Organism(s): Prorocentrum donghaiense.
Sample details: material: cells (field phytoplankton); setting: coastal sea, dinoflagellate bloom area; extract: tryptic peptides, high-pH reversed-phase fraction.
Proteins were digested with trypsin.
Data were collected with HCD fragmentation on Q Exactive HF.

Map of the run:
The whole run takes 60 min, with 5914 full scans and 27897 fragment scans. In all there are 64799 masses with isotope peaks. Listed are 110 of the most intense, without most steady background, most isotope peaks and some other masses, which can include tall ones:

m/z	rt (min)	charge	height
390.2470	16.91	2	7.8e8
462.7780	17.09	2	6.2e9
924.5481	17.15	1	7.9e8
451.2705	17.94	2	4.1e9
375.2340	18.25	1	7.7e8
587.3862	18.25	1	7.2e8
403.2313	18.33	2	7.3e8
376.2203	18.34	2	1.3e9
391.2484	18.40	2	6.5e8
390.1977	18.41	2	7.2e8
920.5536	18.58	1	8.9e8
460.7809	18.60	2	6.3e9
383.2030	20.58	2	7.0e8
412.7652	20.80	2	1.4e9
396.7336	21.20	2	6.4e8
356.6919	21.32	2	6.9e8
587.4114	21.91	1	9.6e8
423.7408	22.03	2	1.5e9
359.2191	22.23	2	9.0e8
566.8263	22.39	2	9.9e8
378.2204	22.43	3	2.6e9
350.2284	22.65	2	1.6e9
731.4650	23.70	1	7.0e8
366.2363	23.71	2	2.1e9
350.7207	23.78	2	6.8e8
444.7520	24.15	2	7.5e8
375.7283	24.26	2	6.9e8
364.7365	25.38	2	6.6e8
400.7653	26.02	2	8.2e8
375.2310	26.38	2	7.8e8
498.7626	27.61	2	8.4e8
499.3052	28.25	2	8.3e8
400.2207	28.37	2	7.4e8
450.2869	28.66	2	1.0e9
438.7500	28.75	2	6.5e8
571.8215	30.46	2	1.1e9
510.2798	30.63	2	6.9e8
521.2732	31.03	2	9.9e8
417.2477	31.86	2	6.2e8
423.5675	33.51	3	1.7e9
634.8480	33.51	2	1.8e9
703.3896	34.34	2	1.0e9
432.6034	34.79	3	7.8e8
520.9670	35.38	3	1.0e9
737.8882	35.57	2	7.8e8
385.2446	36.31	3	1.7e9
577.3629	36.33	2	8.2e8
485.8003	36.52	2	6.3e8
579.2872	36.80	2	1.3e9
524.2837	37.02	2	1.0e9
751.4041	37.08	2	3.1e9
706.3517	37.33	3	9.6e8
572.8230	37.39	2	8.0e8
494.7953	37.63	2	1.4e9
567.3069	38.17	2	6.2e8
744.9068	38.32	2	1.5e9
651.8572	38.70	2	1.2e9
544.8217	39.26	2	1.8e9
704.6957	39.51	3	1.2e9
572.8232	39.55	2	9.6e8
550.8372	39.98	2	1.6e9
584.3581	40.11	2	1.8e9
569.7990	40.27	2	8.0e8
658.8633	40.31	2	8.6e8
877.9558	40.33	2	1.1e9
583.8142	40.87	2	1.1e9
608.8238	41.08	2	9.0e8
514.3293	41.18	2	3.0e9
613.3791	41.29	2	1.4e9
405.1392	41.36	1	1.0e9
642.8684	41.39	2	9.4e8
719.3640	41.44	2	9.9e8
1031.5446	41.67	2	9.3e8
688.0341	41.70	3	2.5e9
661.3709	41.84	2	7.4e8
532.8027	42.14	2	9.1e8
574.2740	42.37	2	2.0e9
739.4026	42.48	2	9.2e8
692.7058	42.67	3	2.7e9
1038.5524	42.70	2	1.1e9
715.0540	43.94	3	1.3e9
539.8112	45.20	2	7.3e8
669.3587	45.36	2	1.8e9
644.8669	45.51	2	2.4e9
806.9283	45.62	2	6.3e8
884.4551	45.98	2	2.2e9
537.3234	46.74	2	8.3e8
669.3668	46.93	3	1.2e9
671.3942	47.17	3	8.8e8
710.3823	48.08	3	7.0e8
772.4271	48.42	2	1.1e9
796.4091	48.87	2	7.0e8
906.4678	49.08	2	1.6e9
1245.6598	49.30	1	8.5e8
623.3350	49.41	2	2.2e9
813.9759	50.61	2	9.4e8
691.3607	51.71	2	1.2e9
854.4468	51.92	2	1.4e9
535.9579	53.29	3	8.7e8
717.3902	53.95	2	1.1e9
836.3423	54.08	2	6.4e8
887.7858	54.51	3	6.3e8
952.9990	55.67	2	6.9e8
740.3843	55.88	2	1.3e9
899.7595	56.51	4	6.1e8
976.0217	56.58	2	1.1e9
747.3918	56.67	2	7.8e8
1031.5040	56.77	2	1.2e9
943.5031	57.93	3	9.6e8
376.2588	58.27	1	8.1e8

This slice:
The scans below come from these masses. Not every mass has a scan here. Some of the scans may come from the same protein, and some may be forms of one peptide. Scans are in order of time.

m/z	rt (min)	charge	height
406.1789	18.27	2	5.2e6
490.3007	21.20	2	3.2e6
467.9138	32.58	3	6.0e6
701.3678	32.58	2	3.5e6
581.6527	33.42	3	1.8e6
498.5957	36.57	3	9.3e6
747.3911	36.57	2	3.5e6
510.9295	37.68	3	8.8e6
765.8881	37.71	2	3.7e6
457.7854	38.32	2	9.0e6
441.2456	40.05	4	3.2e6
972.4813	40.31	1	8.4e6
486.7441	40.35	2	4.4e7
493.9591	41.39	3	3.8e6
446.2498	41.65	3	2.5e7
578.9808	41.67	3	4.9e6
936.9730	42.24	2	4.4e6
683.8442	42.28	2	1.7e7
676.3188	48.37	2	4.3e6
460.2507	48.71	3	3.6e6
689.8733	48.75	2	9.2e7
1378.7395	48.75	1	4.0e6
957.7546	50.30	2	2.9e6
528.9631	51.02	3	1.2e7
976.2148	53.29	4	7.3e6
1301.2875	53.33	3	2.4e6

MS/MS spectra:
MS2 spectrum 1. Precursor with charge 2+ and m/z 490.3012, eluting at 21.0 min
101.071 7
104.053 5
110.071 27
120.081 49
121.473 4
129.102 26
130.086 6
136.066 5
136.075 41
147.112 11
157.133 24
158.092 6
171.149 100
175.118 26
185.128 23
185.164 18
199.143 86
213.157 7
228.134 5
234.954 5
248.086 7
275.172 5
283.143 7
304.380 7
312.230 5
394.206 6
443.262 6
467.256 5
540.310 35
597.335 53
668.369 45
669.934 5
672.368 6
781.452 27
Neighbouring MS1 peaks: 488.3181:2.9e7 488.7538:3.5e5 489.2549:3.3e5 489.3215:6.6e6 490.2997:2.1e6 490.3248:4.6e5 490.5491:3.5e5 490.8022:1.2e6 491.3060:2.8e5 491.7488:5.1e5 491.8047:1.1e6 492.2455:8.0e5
Fragment ions:
171.15  a2
199.14  b2
597.34  y7
668.37  y8
540.31  y6
781.45  y9
129.10  y1-H2O
157.13  int. IA-CO
185.13  int. IA
185.16  int. VI-CO
147.11  y1
213.16  int. VI
443.26  y5
130.09  y1-NH3
394.21  int. PPAAG
312.23  b3
275.17  y3
Proposed sequence: VVIAGPPAAGK (99%)
Protein: UBC core domain-containing protein (PCOR1329_LOCUS61413, A0ABN9VYG2, Prorocentrum cordatum)

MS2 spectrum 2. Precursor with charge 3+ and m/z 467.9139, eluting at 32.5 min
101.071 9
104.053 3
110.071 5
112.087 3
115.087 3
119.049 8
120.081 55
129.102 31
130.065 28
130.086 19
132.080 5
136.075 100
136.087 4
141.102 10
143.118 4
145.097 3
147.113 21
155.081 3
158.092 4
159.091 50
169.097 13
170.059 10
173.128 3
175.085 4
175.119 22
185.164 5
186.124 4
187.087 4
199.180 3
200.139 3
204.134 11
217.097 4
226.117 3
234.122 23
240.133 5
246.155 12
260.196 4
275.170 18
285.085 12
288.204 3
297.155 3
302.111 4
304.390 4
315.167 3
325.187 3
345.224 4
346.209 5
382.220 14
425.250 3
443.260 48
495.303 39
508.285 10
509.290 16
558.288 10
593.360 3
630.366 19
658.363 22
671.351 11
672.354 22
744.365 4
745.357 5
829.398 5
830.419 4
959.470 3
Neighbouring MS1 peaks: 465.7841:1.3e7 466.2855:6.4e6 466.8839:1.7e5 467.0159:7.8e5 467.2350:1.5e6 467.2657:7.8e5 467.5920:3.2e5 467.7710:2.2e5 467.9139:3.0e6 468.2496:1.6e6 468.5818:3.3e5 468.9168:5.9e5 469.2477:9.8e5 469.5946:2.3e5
Fragment ions:
136.08  imm. Y
159.09  imm. W
443.26  y5
495.30  b5
129.10  y1-H2O
658.36  b6
147.11  y1
130.09  y1-NH3
275.17  y3
382.22  b4
169.10  int. PA
204.13  y2
558.29  y6
141.10  int. PA-CO
240.13  int. PAA
346.21  y4
186.12  y2-H2O
744.37  y7
302.11  int. WD
112.09  imm. R-NH3
226.12  int. PAG
959.47  b8
297.16  int. PAAG
Proposed sequence: RPAGLYWDPAAGK (99%)
Protein: Starch synthase catalytic domain-containing protein (PCOR1329_LOCUS67616, A0ABN9WI96, Prorocentrum cordatum)

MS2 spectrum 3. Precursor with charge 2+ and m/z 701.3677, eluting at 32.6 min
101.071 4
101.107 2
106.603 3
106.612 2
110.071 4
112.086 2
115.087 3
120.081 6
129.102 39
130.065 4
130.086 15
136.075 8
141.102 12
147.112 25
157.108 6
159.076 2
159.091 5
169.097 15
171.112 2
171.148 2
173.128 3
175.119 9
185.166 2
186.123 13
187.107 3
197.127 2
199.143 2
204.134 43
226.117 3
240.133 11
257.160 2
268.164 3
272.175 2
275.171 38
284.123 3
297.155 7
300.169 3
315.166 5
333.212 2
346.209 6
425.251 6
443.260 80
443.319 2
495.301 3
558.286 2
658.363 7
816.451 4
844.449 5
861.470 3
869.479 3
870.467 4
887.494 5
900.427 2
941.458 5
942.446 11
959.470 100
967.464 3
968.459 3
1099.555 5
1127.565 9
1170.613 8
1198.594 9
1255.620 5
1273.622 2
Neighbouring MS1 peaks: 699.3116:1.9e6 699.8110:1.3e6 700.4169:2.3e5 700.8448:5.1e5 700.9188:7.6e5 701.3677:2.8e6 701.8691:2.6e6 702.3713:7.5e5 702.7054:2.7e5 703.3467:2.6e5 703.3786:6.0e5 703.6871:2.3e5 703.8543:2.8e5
Same neutral mass as scan 2, in a different charge state and at about the same time. Recurring here: that scan's b6, b8, y1, y2, y3, y4, y5 and y6.
Fragment ions:
959.47  b8
443.26  y5
204.13  y2
129.10  y1-H2O
275.17  y3
147.11  y1
169.10  int. PA
130.09  y1-NH3
186.12  y2-H2O
141.10  int. PA-CO
240.13  int. PAA
942.45  b8-NH3
1127.57  b10
1198.59  b11
136.08  imm. Y
658.36  b6
297.16  int. PAAG
346.21  y4
1255.62  b12
844.45  b7
941.46  b8-H2O
159.09  imm. W
816.45  a7
495.30  b5
226.12  int. PAG
187.11  y2-NH3
284.12  int. DPA
257.16  y3-H2O
171.11  int. GL
558.29  y6
101.11  imm. K
112.09  imm. R-NH3
Proposed sequence: RPAGLYWDPAAGK (99%)
Protein: Starch synthase catalytic domain-containing protein (PCOR1329_LOCUS67616, A0ABN9WI96, Prorocentrum cordatum)

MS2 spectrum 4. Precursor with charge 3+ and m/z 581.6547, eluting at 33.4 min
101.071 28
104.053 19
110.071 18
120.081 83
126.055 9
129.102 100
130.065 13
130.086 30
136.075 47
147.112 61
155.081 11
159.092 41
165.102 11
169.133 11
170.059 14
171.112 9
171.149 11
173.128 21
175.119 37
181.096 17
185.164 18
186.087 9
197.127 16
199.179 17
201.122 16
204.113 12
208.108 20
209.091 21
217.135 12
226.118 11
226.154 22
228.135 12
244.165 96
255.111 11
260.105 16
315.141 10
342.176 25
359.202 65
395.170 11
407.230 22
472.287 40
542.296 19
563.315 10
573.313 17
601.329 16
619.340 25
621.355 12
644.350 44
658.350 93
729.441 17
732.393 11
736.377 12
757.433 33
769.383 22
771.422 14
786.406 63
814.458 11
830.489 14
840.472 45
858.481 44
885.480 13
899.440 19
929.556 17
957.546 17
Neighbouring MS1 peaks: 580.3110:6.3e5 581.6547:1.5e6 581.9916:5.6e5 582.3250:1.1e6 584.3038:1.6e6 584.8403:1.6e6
Fragment ions:
658.35  y6
359.20  y3
786.41  y7
136.08  imm. Y
840.47  b8-H2O
644.35  b6
858.48  b8
472.29  y4
175.12  y1
757.43  b7
101.07  imm. Q
342.18  y3-NH3
769.38  y7-NH3
957.55  b9
573.31  b5
929.56  a9
729.44  a7
601.33  y5
830.49  a8
885.48  y8
228.14  y4-NH3 2+
Proposed sequence: RPGVYALTVQGEIPSR (99%)
Protein: Spt4/RpoE2 zinc finger domain-containing protein (PCOR1329_LOCUS77555, A0ABN9XPT4, Prorocentrum cordatum)

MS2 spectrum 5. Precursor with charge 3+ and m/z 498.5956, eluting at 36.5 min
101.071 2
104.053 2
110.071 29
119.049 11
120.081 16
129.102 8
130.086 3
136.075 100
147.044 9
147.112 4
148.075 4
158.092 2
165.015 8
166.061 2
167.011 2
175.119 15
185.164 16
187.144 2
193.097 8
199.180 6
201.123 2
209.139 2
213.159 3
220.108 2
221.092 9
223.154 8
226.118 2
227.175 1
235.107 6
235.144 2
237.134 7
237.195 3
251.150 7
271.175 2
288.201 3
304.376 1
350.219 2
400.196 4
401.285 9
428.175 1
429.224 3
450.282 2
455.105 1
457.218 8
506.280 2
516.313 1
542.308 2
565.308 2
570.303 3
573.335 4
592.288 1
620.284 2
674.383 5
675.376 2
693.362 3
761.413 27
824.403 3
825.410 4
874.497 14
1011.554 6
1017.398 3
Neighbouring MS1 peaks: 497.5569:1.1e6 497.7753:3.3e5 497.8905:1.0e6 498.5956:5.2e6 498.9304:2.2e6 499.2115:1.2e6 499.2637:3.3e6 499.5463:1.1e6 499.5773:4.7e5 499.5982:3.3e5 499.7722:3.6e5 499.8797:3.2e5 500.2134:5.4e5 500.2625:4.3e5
Fragment ions:
136.08  imm. Y
110.07  imm. H
761.41  y7
175.12  y1
874.50  y8
401.29  y3
221.09  b2
223.15  int. HI-CO
193.10  a2
457.22  int. GYVH
251.15  int. HI
237.13  int. VH
1011.55  y9
199.18  int. IL-CO
674.38  y6
573.34  y5
400.20  int. YVH
288.20  y2
209.14  int. VH-CO
620.28  b5
158.09  y1-NH3
350.22  int. VHI
201.12  int. IS
271.18  y2-NH3
506.28  y9 2+
592.29  a5
516.31  y4
227.18  int. IL
Proposed sequence: YGYVHISTGDILR (99%)
Protein: UBC core domain-containing protein (PCOR1329_LOCUS61413, A0ABN9VYG2, Prorocentrum cordatum)

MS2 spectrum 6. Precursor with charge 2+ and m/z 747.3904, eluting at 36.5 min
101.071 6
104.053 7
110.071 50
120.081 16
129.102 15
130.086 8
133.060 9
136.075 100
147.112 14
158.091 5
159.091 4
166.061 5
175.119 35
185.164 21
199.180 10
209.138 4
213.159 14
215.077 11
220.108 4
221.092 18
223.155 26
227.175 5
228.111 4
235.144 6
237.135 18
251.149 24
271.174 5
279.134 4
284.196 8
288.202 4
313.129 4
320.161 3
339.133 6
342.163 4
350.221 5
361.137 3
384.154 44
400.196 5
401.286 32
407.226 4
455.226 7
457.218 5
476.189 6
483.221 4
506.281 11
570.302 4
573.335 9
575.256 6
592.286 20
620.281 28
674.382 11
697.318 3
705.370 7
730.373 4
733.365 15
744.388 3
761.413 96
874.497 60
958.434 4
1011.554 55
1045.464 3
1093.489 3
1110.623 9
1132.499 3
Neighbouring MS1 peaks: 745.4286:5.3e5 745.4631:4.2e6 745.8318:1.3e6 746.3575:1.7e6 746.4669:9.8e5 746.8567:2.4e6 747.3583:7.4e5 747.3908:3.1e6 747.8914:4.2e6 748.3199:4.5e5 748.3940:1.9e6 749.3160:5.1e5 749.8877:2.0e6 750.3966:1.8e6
Same neutral mass as scan 5, in a different charge state and at about the same time. The peaks in common include scan 5's y2, y3, y5, y6, y7, y8, y9 and y9 2+.
Fragment ions:
136.08  imm. Y
761.41  y7
874.50  y8
1011.55  y9
110.07  imm. H
384.15  b3
175.12  y1
401.29  y3
620.28  b5
223.16  int. HI-CO
251.15  int. HI
592.29  a5
221.09  b2
237.14  int. VH
733.37  b6
674.38  y6
506.28  y9 2+
199.18  int. IL-CO
1110.62  y10
573.34  y5
455.23  a4
705.37  a6
227.18  int. IL
400.20  int. YVH
158.09  y1-NH3
457.22  int. GYVH
271.17  y2-NH3
288.20  y2
483.22  b4
209.14  int. VH-CO
1093.49  b10
361.14  int. STGD
744.39  y7-NH3
320.16  int. GYV
Proposed sequence: YGYVHISTGDILR (99%)
Protein: UBC core domain-containing protein (PCOR1329_LOCUS61413, A0ABN9VYG2, Prorocentrum cordatum)

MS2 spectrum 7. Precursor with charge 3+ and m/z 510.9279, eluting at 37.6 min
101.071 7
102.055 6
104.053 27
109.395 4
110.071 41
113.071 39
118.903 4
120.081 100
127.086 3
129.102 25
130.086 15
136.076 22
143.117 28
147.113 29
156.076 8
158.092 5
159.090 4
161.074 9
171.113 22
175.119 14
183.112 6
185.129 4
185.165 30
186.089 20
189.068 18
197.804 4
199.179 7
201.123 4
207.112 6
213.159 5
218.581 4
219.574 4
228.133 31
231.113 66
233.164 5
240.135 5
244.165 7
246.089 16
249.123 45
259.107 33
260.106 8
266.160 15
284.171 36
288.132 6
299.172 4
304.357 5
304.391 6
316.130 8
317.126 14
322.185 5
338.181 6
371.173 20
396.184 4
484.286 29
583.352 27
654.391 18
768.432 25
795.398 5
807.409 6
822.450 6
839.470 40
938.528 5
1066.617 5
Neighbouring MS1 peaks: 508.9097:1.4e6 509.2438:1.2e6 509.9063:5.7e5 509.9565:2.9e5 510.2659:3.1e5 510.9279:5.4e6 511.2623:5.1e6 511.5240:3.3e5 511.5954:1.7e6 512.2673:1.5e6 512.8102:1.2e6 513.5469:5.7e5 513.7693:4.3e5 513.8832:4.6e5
Fragment ions:
120.08  imm. F
249.12  a2
110.07  imm. H
839.47  y8
284.17  y2
259.11  b2-H2O
228.13  int. GAV
147.11  y1
484.29  y4
143.12  int. AV-CO
104.05  imm. M
583.35  y5
768.43  y7
129.10  y1-H2O
171.11  int. AV
186.09  int. AN
189.07  int. GM
654.39  y6
246.09  int. GMG
130.09  y1-NH3
266.16  y2-H2O
317.13  int. GMGA
161.07  int. GM-CO
260.11  int. MGA
316.13  b3-H2O
183.11  int. SL-H2O
102.06  a1
338.18  int. SLH
822.45  y8-NH3
158.09  int. AN-CO
938.53  y9
201.12  int. SL
299.17  int. GAVA
Proposed sequence: EFGMGAVANAVSLHK (99%)
Protein: a variant or close relative of transketolase (PCOR1329_LOCUS21698, A0ABN9RKV8, Prorocentrum cordatum)

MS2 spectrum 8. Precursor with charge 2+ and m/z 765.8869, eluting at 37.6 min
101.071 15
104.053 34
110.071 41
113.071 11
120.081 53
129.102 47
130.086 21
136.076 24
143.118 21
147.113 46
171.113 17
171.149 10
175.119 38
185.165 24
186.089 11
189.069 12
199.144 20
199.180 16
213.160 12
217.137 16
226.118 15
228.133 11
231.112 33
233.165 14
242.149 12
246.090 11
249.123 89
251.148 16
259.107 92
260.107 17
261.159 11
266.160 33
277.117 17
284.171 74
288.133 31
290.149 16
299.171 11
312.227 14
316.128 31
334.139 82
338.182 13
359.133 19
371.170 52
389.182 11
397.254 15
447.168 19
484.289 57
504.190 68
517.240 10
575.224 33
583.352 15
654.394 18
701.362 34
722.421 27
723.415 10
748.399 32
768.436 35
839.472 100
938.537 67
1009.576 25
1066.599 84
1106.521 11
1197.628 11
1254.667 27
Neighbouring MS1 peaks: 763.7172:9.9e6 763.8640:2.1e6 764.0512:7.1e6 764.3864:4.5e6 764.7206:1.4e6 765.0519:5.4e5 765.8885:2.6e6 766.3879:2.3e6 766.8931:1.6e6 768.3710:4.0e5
Same neutral mass as scan 7, at another charge and at about the same time. The peaks in common include scan 7's y1, y2, y4, y5, y6, y7, y8 and y9.
Fragment ions:
839.47  y8
259.11  b2-H2O
249.12  a2
1066.60  y11
334.14  b3
284.17  y2
504.19  b5-H2O
938.54  y9
484.29  y4
120.08  imm. F
129.10  y1-H2O
147.11  y1
110.07  imm. H
768.44  y7
104.05  imm. M
701.36  y14 2+
266.16  y2-H2O
575.22  b6-H2O
316.13  b3-H2O
1254.67  y13
1009.58  y10
143.12  int. AV-CO
130.09  y1-NH3
447.17  b4-H2O
654.39  y6
171.11  int. AV
260.11  int. MGA
277.12  b2
251.15  int. LH
397.25  y3
583.35  y5
338.18  int. SLH
242.15  int. AVA
189.07  int. GM
1197.63  y12
299.17  int. GAVA
228.13  int. GAV
246.09  int. GMG
186.09  int. AN
Proposed sequence: EFGMGAVANAVSLHK (99%)
Protein: a variant or close relative of transketolase (PCOR1329_LOCUS21698, A0ABN9RKV8, Prorocentrum cordatum)

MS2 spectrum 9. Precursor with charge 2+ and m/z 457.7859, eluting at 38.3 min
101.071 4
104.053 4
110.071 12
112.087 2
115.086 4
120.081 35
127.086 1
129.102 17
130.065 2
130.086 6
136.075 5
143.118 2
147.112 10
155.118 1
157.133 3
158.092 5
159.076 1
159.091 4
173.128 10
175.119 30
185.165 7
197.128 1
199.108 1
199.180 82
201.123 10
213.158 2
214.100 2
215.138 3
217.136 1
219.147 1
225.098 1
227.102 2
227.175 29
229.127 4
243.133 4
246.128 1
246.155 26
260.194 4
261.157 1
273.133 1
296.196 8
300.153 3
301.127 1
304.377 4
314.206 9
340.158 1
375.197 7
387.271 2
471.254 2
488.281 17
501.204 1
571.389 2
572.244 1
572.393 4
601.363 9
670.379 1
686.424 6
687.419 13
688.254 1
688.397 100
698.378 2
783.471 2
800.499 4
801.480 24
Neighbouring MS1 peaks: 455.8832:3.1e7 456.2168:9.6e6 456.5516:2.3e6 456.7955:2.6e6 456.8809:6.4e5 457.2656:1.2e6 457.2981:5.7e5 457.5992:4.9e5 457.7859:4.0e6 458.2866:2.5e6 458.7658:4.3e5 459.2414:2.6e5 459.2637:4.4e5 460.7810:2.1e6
Fragment ions:
688.40  y6
199.18  a2
175.12  y1
227.18  b2
246.16  y2
801.48  y7
488.28  y4
201.12  int. LS
173.13  int. LS-CO
314.21  b3
601.36  y5
296.20  b3-H2O
375.20  y3
158.09  y1-NH3
229.13  y2-NH3
243.13  int. LE
215.14  int. LE-CO
783.47  y7-H2O
471.25  y4-NH3
112.09  imm. R-NH3
Proposed sequence: LLSLLEAR (99%)
Protein: Uncharacterized protein (PCOR1329_LOCUS59514, A0ABN9VMV6, Prorocentrum cordatum)

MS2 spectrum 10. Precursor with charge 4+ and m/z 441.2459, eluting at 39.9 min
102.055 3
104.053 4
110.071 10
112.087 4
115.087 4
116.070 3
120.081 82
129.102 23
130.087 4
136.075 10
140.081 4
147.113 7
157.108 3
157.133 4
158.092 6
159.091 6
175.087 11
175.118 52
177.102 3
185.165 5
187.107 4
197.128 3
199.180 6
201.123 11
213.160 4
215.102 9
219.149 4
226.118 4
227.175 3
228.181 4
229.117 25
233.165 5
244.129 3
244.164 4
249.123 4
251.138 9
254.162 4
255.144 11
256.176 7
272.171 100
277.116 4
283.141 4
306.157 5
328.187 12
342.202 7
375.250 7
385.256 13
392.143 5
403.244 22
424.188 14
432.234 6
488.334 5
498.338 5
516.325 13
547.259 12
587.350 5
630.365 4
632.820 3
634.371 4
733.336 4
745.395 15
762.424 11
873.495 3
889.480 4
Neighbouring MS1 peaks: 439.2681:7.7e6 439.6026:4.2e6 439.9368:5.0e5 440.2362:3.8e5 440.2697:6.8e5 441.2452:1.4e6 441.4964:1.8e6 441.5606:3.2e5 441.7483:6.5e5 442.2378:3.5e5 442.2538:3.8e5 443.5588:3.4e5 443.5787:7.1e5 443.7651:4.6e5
Fragment ions:
272.17  y2
120.08  b2-NH3 2+
175.12  y1
229.12  int. DL
403.24  b3
745.40  b6
516.33  b4
385.26  y3
201.12  int. DL-CO
255.14  y2-NH3
342.20  int. DLI
256.18  b2
375.25  a3
158.09  y1-NH3
199.18  int. LI-CO
488.33  a4
392.14  int. FED
498.34  y4
112.09  imm. R-NH3
277.12  int. FE
249.12  int. FE-CO
630.37  b5
889.48  y7
254.16  y2-H2O
228.18  a2
873.50  b7
632.82  b10 2+
102.06  imm. E
157.11  y1-H2O
227.18  int. LI
244.13  int. DK
Proposed sequence: RVFINDKFEDLIPR (99%)
Protein: Histidine kinase/HSP90-like ATPase domain-containing protein (PCOR1329_LOCUS72176, A0ABN9X1L7, Prorocentrum cordatum)

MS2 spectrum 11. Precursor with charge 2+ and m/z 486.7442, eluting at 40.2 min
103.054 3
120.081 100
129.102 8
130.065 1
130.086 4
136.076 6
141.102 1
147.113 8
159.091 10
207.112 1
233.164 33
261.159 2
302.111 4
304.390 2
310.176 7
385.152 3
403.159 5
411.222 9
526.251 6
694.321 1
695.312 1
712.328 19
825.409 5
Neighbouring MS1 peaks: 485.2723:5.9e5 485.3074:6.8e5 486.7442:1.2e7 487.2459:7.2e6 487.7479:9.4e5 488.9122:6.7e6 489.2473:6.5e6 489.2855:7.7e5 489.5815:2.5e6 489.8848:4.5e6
Fragment ions:
120.08  imm. F
233.16  a2
712.33  y5
159.09  imm. W
411.22  y3
147.11  y1
129.10  y1-H2O
310.18  y2
136.08  imm. Y
526.25  y4
403.16  int. WDT
825.41  y6
130.09  y1-NH3
302.11  int. WD
385.15  int. WDT-H2O
261.16  b2
694.32  y5-H2O
Proposed sequence: FLWDTYK (99%)
Protein: PCI domain-containing protein (PCOR1329_LOCUS43059, A0ABN9TZS1, Prorocentrum cordatum)

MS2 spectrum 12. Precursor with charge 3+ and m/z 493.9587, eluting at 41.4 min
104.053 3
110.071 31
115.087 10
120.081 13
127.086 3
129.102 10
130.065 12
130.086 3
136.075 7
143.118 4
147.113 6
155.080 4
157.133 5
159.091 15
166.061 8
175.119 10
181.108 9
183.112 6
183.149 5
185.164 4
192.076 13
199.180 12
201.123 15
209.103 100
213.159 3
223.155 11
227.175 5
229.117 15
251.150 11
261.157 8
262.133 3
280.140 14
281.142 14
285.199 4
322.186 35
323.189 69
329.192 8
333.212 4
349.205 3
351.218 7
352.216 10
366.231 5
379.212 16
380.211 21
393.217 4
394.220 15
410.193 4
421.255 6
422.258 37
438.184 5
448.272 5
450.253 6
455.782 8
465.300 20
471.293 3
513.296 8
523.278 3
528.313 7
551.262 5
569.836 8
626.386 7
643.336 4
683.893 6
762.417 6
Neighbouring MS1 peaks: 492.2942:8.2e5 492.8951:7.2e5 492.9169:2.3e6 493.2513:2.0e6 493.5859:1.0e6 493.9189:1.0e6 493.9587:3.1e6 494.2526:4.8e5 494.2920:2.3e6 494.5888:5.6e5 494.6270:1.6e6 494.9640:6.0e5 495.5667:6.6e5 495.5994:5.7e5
Fragment ions:
229.12  b2
201.12  a2
175.12  y1
455.78  y8 2+
569.84  y10 2+
329.19  y3
513.30  y9 2+
683.89  y12 2+
Proposed sequence: IDILDQAILRPGR (90%)
Protein: Uncharacterized protein (PMIC02512_LOCUS1107, A0A7S2TAT0, Prorocentrum micans)

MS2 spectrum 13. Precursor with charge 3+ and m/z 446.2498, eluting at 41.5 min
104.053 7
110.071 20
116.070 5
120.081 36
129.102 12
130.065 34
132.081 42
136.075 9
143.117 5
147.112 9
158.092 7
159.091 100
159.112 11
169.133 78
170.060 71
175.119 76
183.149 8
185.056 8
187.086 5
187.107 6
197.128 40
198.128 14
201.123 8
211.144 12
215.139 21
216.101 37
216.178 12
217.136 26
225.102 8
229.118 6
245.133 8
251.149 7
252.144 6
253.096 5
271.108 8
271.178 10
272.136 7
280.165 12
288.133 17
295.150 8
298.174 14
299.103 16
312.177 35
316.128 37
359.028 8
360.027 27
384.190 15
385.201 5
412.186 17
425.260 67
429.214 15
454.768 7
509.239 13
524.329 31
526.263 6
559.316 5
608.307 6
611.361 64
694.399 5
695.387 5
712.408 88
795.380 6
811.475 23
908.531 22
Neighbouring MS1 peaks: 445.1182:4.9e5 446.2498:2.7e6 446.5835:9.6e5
Fragment ions:
159.09  imm. W
712.41  y6
169.13  int. PV-CO
175.12  y1
425.26  y3
611.36  y5
197.13  int. PV
316.13  b2
312.18  y2
524.33  y4
811.48  y7
908.53  y8
110.07  imm. H
288.13  a2
429.21  b3
298.17  int. PVT
211.14  int. LP
280.17  int. PVT-H2O
159.11  int. SV-CO
295.15  y2-NH3
183.15  int. LP-CO
201.12  int. VT
454.77  y8 2+
158.09  y1-NH3
251.15  int. LH
187.11  int. SV
526.26  b4
695.39  y6-NH3
694.40  y6-H2O
Proposed sequence: WELPVTSVLHR (99%)
Protein: Mitochondrial import inner membrane translocase subunit TIM50 (PCOR1329_LOCUS39759, A0ABN9TLU0, Prorocentrum cordatum)

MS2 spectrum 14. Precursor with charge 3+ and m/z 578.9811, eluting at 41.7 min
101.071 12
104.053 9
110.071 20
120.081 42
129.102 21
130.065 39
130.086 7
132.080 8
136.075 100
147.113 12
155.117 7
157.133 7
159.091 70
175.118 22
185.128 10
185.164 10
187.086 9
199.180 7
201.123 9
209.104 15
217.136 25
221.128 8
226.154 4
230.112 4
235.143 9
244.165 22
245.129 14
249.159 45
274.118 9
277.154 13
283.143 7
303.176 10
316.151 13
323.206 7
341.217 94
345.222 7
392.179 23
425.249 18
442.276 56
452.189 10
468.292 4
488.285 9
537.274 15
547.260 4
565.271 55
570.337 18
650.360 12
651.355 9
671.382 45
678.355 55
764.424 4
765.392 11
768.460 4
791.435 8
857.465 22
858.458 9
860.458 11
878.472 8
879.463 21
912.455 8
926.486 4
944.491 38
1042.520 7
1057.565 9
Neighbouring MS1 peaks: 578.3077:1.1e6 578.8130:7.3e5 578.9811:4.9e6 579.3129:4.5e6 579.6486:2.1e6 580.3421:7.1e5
Fragment ions: nothing assigned
Proposed sequence: not identified

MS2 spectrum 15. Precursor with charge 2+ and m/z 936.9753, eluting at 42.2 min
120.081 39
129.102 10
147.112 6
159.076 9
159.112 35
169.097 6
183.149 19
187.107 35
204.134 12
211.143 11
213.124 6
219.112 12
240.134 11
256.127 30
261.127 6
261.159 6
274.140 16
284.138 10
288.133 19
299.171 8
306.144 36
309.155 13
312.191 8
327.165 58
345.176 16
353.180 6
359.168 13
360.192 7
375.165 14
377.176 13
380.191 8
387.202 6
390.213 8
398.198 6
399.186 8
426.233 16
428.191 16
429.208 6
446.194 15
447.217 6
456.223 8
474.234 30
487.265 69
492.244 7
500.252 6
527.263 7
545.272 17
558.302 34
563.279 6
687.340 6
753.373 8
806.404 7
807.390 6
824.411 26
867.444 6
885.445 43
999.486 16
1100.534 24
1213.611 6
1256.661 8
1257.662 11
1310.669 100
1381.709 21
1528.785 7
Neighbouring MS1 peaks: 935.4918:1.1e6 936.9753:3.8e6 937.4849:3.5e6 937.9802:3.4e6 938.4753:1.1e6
Fragment ions:
1310.67  y12
487.27  y4
327.17  b4-H2O
885.45  y8
120.08  imm. F
306.14  int. SAF
159.11  a2
187.11  b2
558.30  y5
256.13  b3-H2O
474.23  b5-H2O
1100.53  y10
1381.71  y13
183.15  int. PI-CO
288.13  int. SAF-H2O
545.27  b6-H2O
274.14  b3
426.23  int. PITN
999.49  y9
345.18  b4
204.13  y2
219.11  int. AF
211.14  int. PI
129.10  y1-H2O
284.14  int. PW
159.08  int. SA
390.21  y3
399.19  int. PTEA
312.19  int. PIT
492.24  b5
1528.79  y14
147.11  y1
500.25  y9 2+
169.10  b2-H2O
563.28  b6
687.34  y6
1213.61  y11
387.20  int. AFAP
Proposed sequence: SVSAFAPITNPTEAPWGK (99%)
Protein: S-formylglutathione hydrolase (PCOR1329_LOCUS68901, A0ABN9WR49, Prorocentrum cordatum)

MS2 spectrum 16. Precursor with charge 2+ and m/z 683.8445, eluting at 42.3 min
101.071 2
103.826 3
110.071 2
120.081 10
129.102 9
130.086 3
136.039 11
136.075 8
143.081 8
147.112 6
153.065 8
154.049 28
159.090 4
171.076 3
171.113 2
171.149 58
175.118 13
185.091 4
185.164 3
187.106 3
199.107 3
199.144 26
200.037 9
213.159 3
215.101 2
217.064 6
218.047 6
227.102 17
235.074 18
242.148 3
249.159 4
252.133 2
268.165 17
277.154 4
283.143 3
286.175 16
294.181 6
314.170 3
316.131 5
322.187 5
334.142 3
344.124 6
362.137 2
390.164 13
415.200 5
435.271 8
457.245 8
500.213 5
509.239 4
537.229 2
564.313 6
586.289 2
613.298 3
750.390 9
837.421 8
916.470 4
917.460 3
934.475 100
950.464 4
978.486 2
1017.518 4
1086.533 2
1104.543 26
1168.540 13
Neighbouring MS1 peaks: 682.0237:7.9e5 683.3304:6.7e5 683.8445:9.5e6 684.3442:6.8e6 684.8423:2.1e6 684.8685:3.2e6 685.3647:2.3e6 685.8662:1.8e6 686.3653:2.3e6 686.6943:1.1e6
Fragment ions:
934.48  y7
171.15  a2
1104.54  y9-CH4SO
199.14  b2
235.07  int. SM[Oxidation]
268.17  b3-H2O
286.18  b3
175.12  y1
1168.54  y9
120.08  imm. F
750.39  y5
837.42  y6
435.27  y3
564.31  y4
217.06  int. SM[Oxidation]-H2O
415.20  b4-H2O
316.13  int. WE
500.21  int. PSWE
322.19  y2
916.47  y7-H2O
1017.52  y8-CH4SO
159.09  imm. W
185.09  int. PS
187.11  int. VS
334.14  int. VSM[Oxidation]
613.30  int. PSWEL
Proposed sequence: VVSM[Oxidation]PSWELFR (99%)
Protein: transketolase (PCOR1329_LOCUS21698, A0ABN9RKV8, Prorocentrum cordatum)

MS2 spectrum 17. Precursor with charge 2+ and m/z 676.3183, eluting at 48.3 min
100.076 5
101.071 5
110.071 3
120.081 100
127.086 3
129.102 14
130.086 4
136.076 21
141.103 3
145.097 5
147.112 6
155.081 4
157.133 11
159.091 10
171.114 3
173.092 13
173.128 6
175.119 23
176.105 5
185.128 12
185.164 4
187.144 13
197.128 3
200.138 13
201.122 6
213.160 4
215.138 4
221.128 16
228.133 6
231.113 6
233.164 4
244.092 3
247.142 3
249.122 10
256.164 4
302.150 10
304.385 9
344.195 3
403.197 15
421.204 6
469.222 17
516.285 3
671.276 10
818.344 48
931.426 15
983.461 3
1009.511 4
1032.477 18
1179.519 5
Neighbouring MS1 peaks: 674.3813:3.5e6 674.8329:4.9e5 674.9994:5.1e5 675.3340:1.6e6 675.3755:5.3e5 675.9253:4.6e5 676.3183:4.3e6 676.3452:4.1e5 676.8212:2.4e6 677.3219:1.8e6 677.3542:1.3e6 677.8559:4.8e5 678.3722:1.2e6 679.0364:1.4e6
Fragment ions:
120.08  imm. F
818.34  y6
175.12  y1
136.08  imm. Y
1032.48  y8
469.22  y3
221.13  int. TF-CO
931.43  y7
403.20  b4-H2O
187.14  int. TI-CO
173.09  b2
302.15  b3-H2O
671.28  y5
249.12  int. TF
231.11  int. TF-H2O
421.20  b4
145.10  a2
215.14  int. TI
155.08  b2-H2O
197.13  int. TI-H2O
516.29  b5-H2O
Proposed sequence: ATFTIFSDYMR (99%)
Protein: transketolase (PCOR1329_LOCUS21698, A0ABN9RKV8, Prorocentrum cordatum)

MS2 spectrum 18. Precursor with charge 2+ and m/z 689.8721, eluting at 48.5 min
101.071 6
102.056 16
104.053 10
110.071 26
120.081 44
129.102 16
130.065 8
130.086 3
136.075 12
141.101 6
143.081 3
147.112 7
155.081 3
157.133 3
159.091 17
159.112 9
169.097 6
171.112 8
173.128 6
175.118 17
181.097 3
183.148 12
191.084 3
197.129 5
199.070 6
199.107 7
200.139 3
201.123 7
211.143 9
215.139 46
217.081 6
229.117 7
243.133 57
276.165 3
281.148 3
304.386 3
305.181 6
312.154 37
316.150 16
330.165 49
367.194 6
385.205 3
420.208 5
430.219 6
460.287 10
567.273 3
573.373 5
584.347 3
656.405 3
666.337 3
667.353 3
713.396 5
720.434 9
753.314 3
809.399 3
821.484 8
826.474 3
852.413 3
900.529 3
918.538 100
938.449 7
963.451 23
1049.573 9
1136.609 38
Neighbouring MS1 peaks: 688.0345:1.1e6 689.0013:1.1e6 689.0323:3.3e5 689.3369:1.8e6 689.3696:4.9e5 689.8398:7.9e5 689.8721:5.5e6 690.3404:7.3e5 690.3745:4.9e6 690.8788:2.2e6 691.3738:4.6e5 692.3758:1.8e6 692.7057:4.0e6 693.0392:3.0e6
Fragment ions:
918.54  y8
243.13  b2
330.17  b3
215.14  a2
120.08  imm. F
1136.61  y10
312.15  b3-H2O
175.12  y1
102.06  imm. E
460.29  y4
104.05  imm. M
720.43  y6
1049.57  y9
821.48  y7
171.11  int. PT-CO
199.11  int. PT
217.08  int. ES
199.07  int. ES-H2O
573.37  y5
181.10  int. PT-H2O
276.17  y2
900.53  y8-H2O
Proposed sequence: LESMPTFLALTR (99%)
Protein: transketolase (PCOR1329_LOCUS21698, A0ABN9RKV8, Prorocentrum cordatum)

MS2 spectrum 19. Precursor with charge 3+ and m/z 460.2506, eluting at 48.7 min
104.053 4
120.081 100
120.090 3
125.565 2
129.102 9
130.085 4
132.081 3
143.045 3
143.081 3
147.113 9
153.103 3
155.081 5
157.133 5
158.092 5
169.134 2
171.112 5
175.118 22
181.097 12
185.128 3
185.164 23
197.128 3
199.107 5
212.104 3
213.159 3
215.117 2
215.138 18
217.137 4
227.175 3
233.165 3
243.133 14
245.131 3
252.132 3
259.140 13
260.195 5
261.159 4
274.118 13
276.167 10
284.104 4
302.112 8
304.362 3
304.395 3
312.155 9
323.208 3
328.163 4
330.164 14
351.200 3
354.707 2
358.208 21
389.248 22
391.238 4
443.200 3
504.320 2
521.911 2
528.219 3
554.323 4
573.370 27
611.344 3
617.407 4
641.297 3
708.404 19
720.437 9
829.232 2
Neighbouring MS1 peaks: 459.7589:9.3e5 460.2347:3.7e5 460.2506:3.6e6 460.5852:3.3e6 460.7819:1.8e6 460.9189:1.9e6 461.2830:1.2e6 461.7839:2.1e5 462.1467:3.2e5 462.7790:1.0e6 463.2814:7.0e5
Same neutral mass as scan 18, at another charge and at about the same time. Shared peaks include that scan's b2, b3, y1, y2, y5 and y6.
Fragment ions:
120.08  imm. F
573.37  y5
389.25  y3
175.12  y1
215.14  a2
330.16  b3
243.13  b2
259.14  y2-NH3
181.10  int. PT-H2O
276.17  y2
312.16  b3-H2O
720.44  y6
157.13  int. LA-CO
171.11  int. PT-CO
199.11  int. PT
158.09  y1-NH3
104.05  imm. M
261.16  int. FL
233.17  int. FL-CO
185.13  int. LA
641.30  b6-H2O
Proposed sequence: LESMPTFLALTR (99%)
Protein: transketolase (PCOR1329_LOCUS21698, A0ABN9RKV8, Prorocentrum cordatum)

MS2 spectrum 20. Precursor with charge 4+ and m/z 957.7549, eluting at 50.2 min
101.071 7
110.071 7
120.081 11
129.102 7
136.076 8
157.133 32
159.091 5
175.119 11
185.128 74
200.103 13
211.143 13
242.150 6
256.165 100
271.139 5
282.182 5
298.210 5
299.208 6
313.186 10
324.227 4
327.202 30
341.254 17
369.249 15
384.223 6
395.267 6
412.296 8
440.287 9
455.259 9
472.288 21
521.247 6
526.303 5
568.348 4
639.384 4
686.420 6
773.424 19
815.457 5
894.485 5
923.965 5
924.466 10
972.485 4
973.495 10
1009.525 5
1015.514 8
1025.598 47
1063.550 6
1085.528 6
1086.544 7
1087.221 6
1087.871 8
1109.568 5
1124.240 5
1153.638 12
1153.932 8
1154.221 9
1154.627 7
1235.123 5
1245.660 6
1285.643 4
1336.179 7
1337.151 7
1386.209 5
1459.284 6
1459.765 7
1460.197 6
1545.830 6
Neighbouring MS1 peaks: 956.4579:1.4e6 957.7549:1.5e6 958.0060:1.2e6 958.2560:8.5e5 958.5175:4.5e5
Fragment ions:
256.17  b3
185.13  b2
1025.60  y9
157.13  a2
327.20  int. AALA
472.29  y4
773.42  y14 2+
341.25  a4
369.25  b4
211.14  int. PI
200.10  int. AQ
1153.64  y10
175.12  y1
120.08  imm. F
313.19  int. LAQ
973.50  y18 2+
924.47  y17 2+ 13C
440.29  b5
455.26  y4-NH3
1336.18  y25 2+
101.07  imm. Q
110.07  imm. H
1545.83  y14
384.22  int. ALAQ
1087.22  y31 3+
1063.55  y30 3+
686.42  y6
1235.12  y23 2+
923.97  y17 2+
271.14  int. AQA
815.46  y7
639.38  b7
1285.64  y24 2+
568.35  b6
Proposed sequence: LAALAQAGTIFVTTHDSIAVGEDGPTHQPIETIPSLR selected as M+1 (99%)
Protein: transketolase (PCOR1329_LOCUS21698, A0ABN9RKV8, Prorocentrum cordatum)

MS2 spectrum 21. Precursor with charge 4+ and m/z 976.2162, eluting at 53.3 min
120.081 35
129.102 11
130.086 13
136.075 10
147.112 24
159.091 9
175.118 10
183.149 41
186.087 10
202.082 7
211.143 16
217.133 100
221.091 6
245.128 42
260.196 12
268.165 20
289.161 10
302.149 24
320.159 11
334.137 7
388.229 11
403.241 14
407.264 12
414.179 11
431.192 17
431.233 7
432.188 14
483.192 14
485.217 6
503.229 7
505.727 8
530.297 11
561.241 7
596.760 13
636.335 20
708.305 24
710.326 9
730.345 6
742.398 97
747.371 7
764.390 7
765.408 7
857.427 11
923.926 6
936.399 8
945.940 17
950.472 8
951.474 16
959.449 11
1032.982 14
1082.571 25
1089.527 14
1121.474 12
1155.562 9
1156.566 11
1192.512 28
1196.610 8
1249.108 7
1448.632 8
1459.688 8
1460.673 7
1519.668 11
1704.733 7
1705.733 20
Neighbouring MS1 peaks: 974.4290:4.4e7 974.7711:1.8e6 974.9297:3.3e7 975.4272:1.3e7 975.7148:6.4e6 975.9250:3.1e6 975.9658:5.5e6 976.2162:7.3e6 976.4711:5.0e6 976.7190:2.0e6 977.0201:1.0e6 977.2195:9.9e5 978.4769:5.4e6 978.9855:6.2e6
Fragment ions:
742.40  y6
183.15  int. PI-CO
120.08  imm. F
1192.51  b13
1082.57  y9
708.31  b8
268.17  int. PIG
211.14  int. PI
1032.98  y17 2+
1089.53  y18 2+
483.19  b5
596.76  b13 2+
1121.47  b12
857.43  y7
388.23  y3
959.45  y16 2+
530.30  int. PIGYV
320.16  int. GYV
414.18  int. PMGQ
186.09  int. GQ
289.16  y2
175.12  y1
136.08  imm. Y
159.09  imm. W
936.40  b10
1196.61  y10
1459.69  b16
561.24  b12 2+
1249.11  y21 2+
202.08  b2
730.35  b16 2+
923.93  y15 2+
485.22  int. PMGQA
221.09  int. GY
Proposed sequence: SNSGHPGAPMGQAPIGYVLFAEEMNFNPKDPAWVNR selected as M+3 (99%)
Protein: transketolase (PCOR1329_LOCUS21698, A0ABN9RKV8, Prorocentrum cordatum)

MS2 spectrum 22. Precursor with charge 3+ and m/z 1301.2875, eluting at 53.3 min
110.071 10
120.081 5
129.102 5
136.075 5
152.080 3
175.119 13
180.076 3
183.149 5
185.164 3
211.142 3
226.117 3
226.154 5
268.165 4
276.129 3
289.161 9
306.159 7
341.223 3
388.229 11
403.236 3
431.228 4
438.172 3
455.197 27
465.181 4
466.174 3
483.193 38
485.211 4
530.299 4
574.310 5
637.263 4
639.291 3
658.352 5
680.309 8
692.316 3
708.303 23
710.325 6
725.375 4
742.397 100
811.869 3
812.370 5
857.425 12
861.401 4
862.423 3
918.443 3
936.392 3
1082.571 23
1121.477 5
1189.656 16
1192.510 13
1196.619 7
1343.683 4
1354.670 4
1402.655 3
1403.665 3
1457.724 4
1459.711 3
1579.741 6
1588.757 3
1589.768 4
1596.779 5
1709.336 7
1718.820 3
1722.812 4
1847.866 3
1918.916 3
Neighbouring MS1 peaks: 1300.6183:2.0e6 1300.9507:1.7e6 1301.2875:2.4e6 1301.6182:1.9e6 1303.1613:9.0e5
Fragment ions:
742.40  y6
483.19  b5
455.20  a5
1082.57  y9
708.30  b8
175.12  y1
1192.51  b13
857.43  y7
388.23  y3
110.07  imm. H
289.16  y2
680.31  a8
1196.62  y10
226.15  int. PK
183.15  int. PI-CO
812.37  b17 2+ 13C
136.08  imm. Y
574.31  y4
120.08  imm. F
1121.48  b12
465.18  b5-H2O
1457.72  y12
268.17  int. PIG
530.30  int. PIGYV
637.26  b7
431.23  int. PIGY
1343.68  y11
1589.77  y13 13C
725.38  y6-NH3
861.40  b18 2+
811.87  b17 2+
1403.67  b15 13C
1588.76  y13
936.39  b10
226.12  int. PGA
211.14  int. PI
1402.66  b15
Proposed sequence: SNSGHPGAPMGQAPIGYVLFAEEMNFNPKDPAWVNR selected as M+3 (75%); else SNSGHPGAPMGQAPIGYVLFAEEMN[Deamidated]FNPKDPAWVNR selected as M+2 (20%)
Protein: transketolase (PCOR1329_LOCUS21698, A0ABN9RKV8, Prorocentrum cordatum)

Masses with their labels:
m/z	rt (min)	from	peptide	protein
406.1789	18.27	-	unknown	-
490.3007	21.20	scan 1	VVIAGPPAAGK	UBC core domain-containing protein (A0ABN9VYG2)
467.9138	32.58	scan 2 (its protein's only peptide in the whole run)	RPAGLYWDPAAGK	Starch synthase catalytic domain-containing protein (A0ABN9WI96) (rests on one peptide)
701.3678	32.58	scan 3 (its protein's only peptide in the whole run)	RPAGLYWDPAAGK	Starch synthase catalytic domain-containing protein (A0ABN9WI96) (rests on one peptide)
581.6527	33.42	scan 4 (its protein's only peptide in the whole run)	RPGVYALTVQGEIPSR	Spt4/RpoE2 zinc finger domain-containing protein (A0ABN9XPT4) (rests on one peptide)
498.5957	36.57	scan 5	YGYVHISTGDILR	UBC core domain-containing protein (A0ABN9VYG2)
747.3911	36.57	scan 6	YGYVHISTGDILR	UBC core domain-containing protein (A0ABN9VYG2)
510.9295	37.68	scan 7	EFGMGAVANAVSLHK	a variant or close relative of transketolase (A0ABN9RKV8)
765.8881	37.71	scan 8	EFGMGAVANAVSLHK	a variant or close relative of transketolase (A0ABN9RKV8)
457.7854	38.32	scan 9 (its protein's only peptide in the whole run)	LLSLLEAR	Uncharacterized protein (A0ABN9VMV6) (rests on one peptide)
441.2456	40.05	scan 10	RVFINDKFEDLIPR	Histidine kinase/HSP90-like ATPase domain-containing protein (A0ABN9X1L7)
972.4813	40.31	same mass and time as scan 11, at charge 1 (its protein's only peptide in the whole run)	FLWDTYK	PCI domain-containing protein (A0ABN9TZS1) (rests on one peptide)
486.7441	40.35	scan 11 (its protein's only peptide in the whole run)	FLWDTYK	PCI domain-containing protein (A0ABN9TZS1) (rests on one peptide)
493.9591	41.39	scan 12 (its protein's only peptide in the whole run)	IDILDQAILRPGR	Uncharacterized protein (A0A7S2TAT0) (rests on one peptide)
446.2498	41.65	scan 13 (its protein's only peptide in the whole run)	WELPVTSVLHR	Mitochondrial import inner membrane translocase subunit TIM50 (A0ABN9TLU0) (rests on one peptide)
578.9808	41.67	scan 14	unknown	-
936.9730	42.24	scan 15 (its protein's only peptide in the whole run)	SVSAFAPITNPTEAPWGK	S-formylglutathione hydrolase (A0ABN9WR49) (rests on one peptide)
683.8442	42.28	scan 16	VVSM[Oxidation]PSWELFR	transketolase (A0ABN9RKV8)
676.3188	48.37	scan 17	ATFTIFSDYMR	transketolase (A0ABN9RKV8)
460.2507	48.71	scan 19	LESMPTFLALTR	transketolase (A0ABN9RKV8)
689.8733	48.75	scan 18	LESMPTFLALTR	transketolase (A0ABN9RKV8)
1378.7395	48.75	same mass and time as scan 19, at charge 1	LESMPTFLALTR	transketolase (A0ABN9RKV8)
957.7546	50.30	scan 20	LAALAQAGTIFVTTHDSIAVGEDGPTHQPIETIPSLR selected as M+1	transketolase (A0ABN9RKV8)
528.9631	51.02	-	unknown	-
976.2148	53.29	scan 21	SNSGHPGAPMGQAPIGYVLFAEEMNFNPKDPAWVNR selected as M+3	transketolase (A0ABN9RKV8)
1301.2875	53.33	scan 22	SNSGHPGAPMGQAPIGYVLFAEEMNFNPKDPAWVNR selected as M+3 (uncertain)	transketolase (A0ABN9RKV8)

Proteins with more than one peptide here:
- Scans 1, 5 and 6: 2 peptides of UBC core domain-containing protein (PCOR1329_LOCUS61413, A0ABN9VYG2, Prorocentrum cordatum). These scans cover residues 355-365 and 376-388 of its 1033 residues.
- Scans 7, 8, 16, 17, 18, 19, 20, 21 and 22: 6 peptides of transketolase (PCOR1329_LOCUS21698, A0ABN9RKV8, Prorocentrum cordatum) or of its close relatives.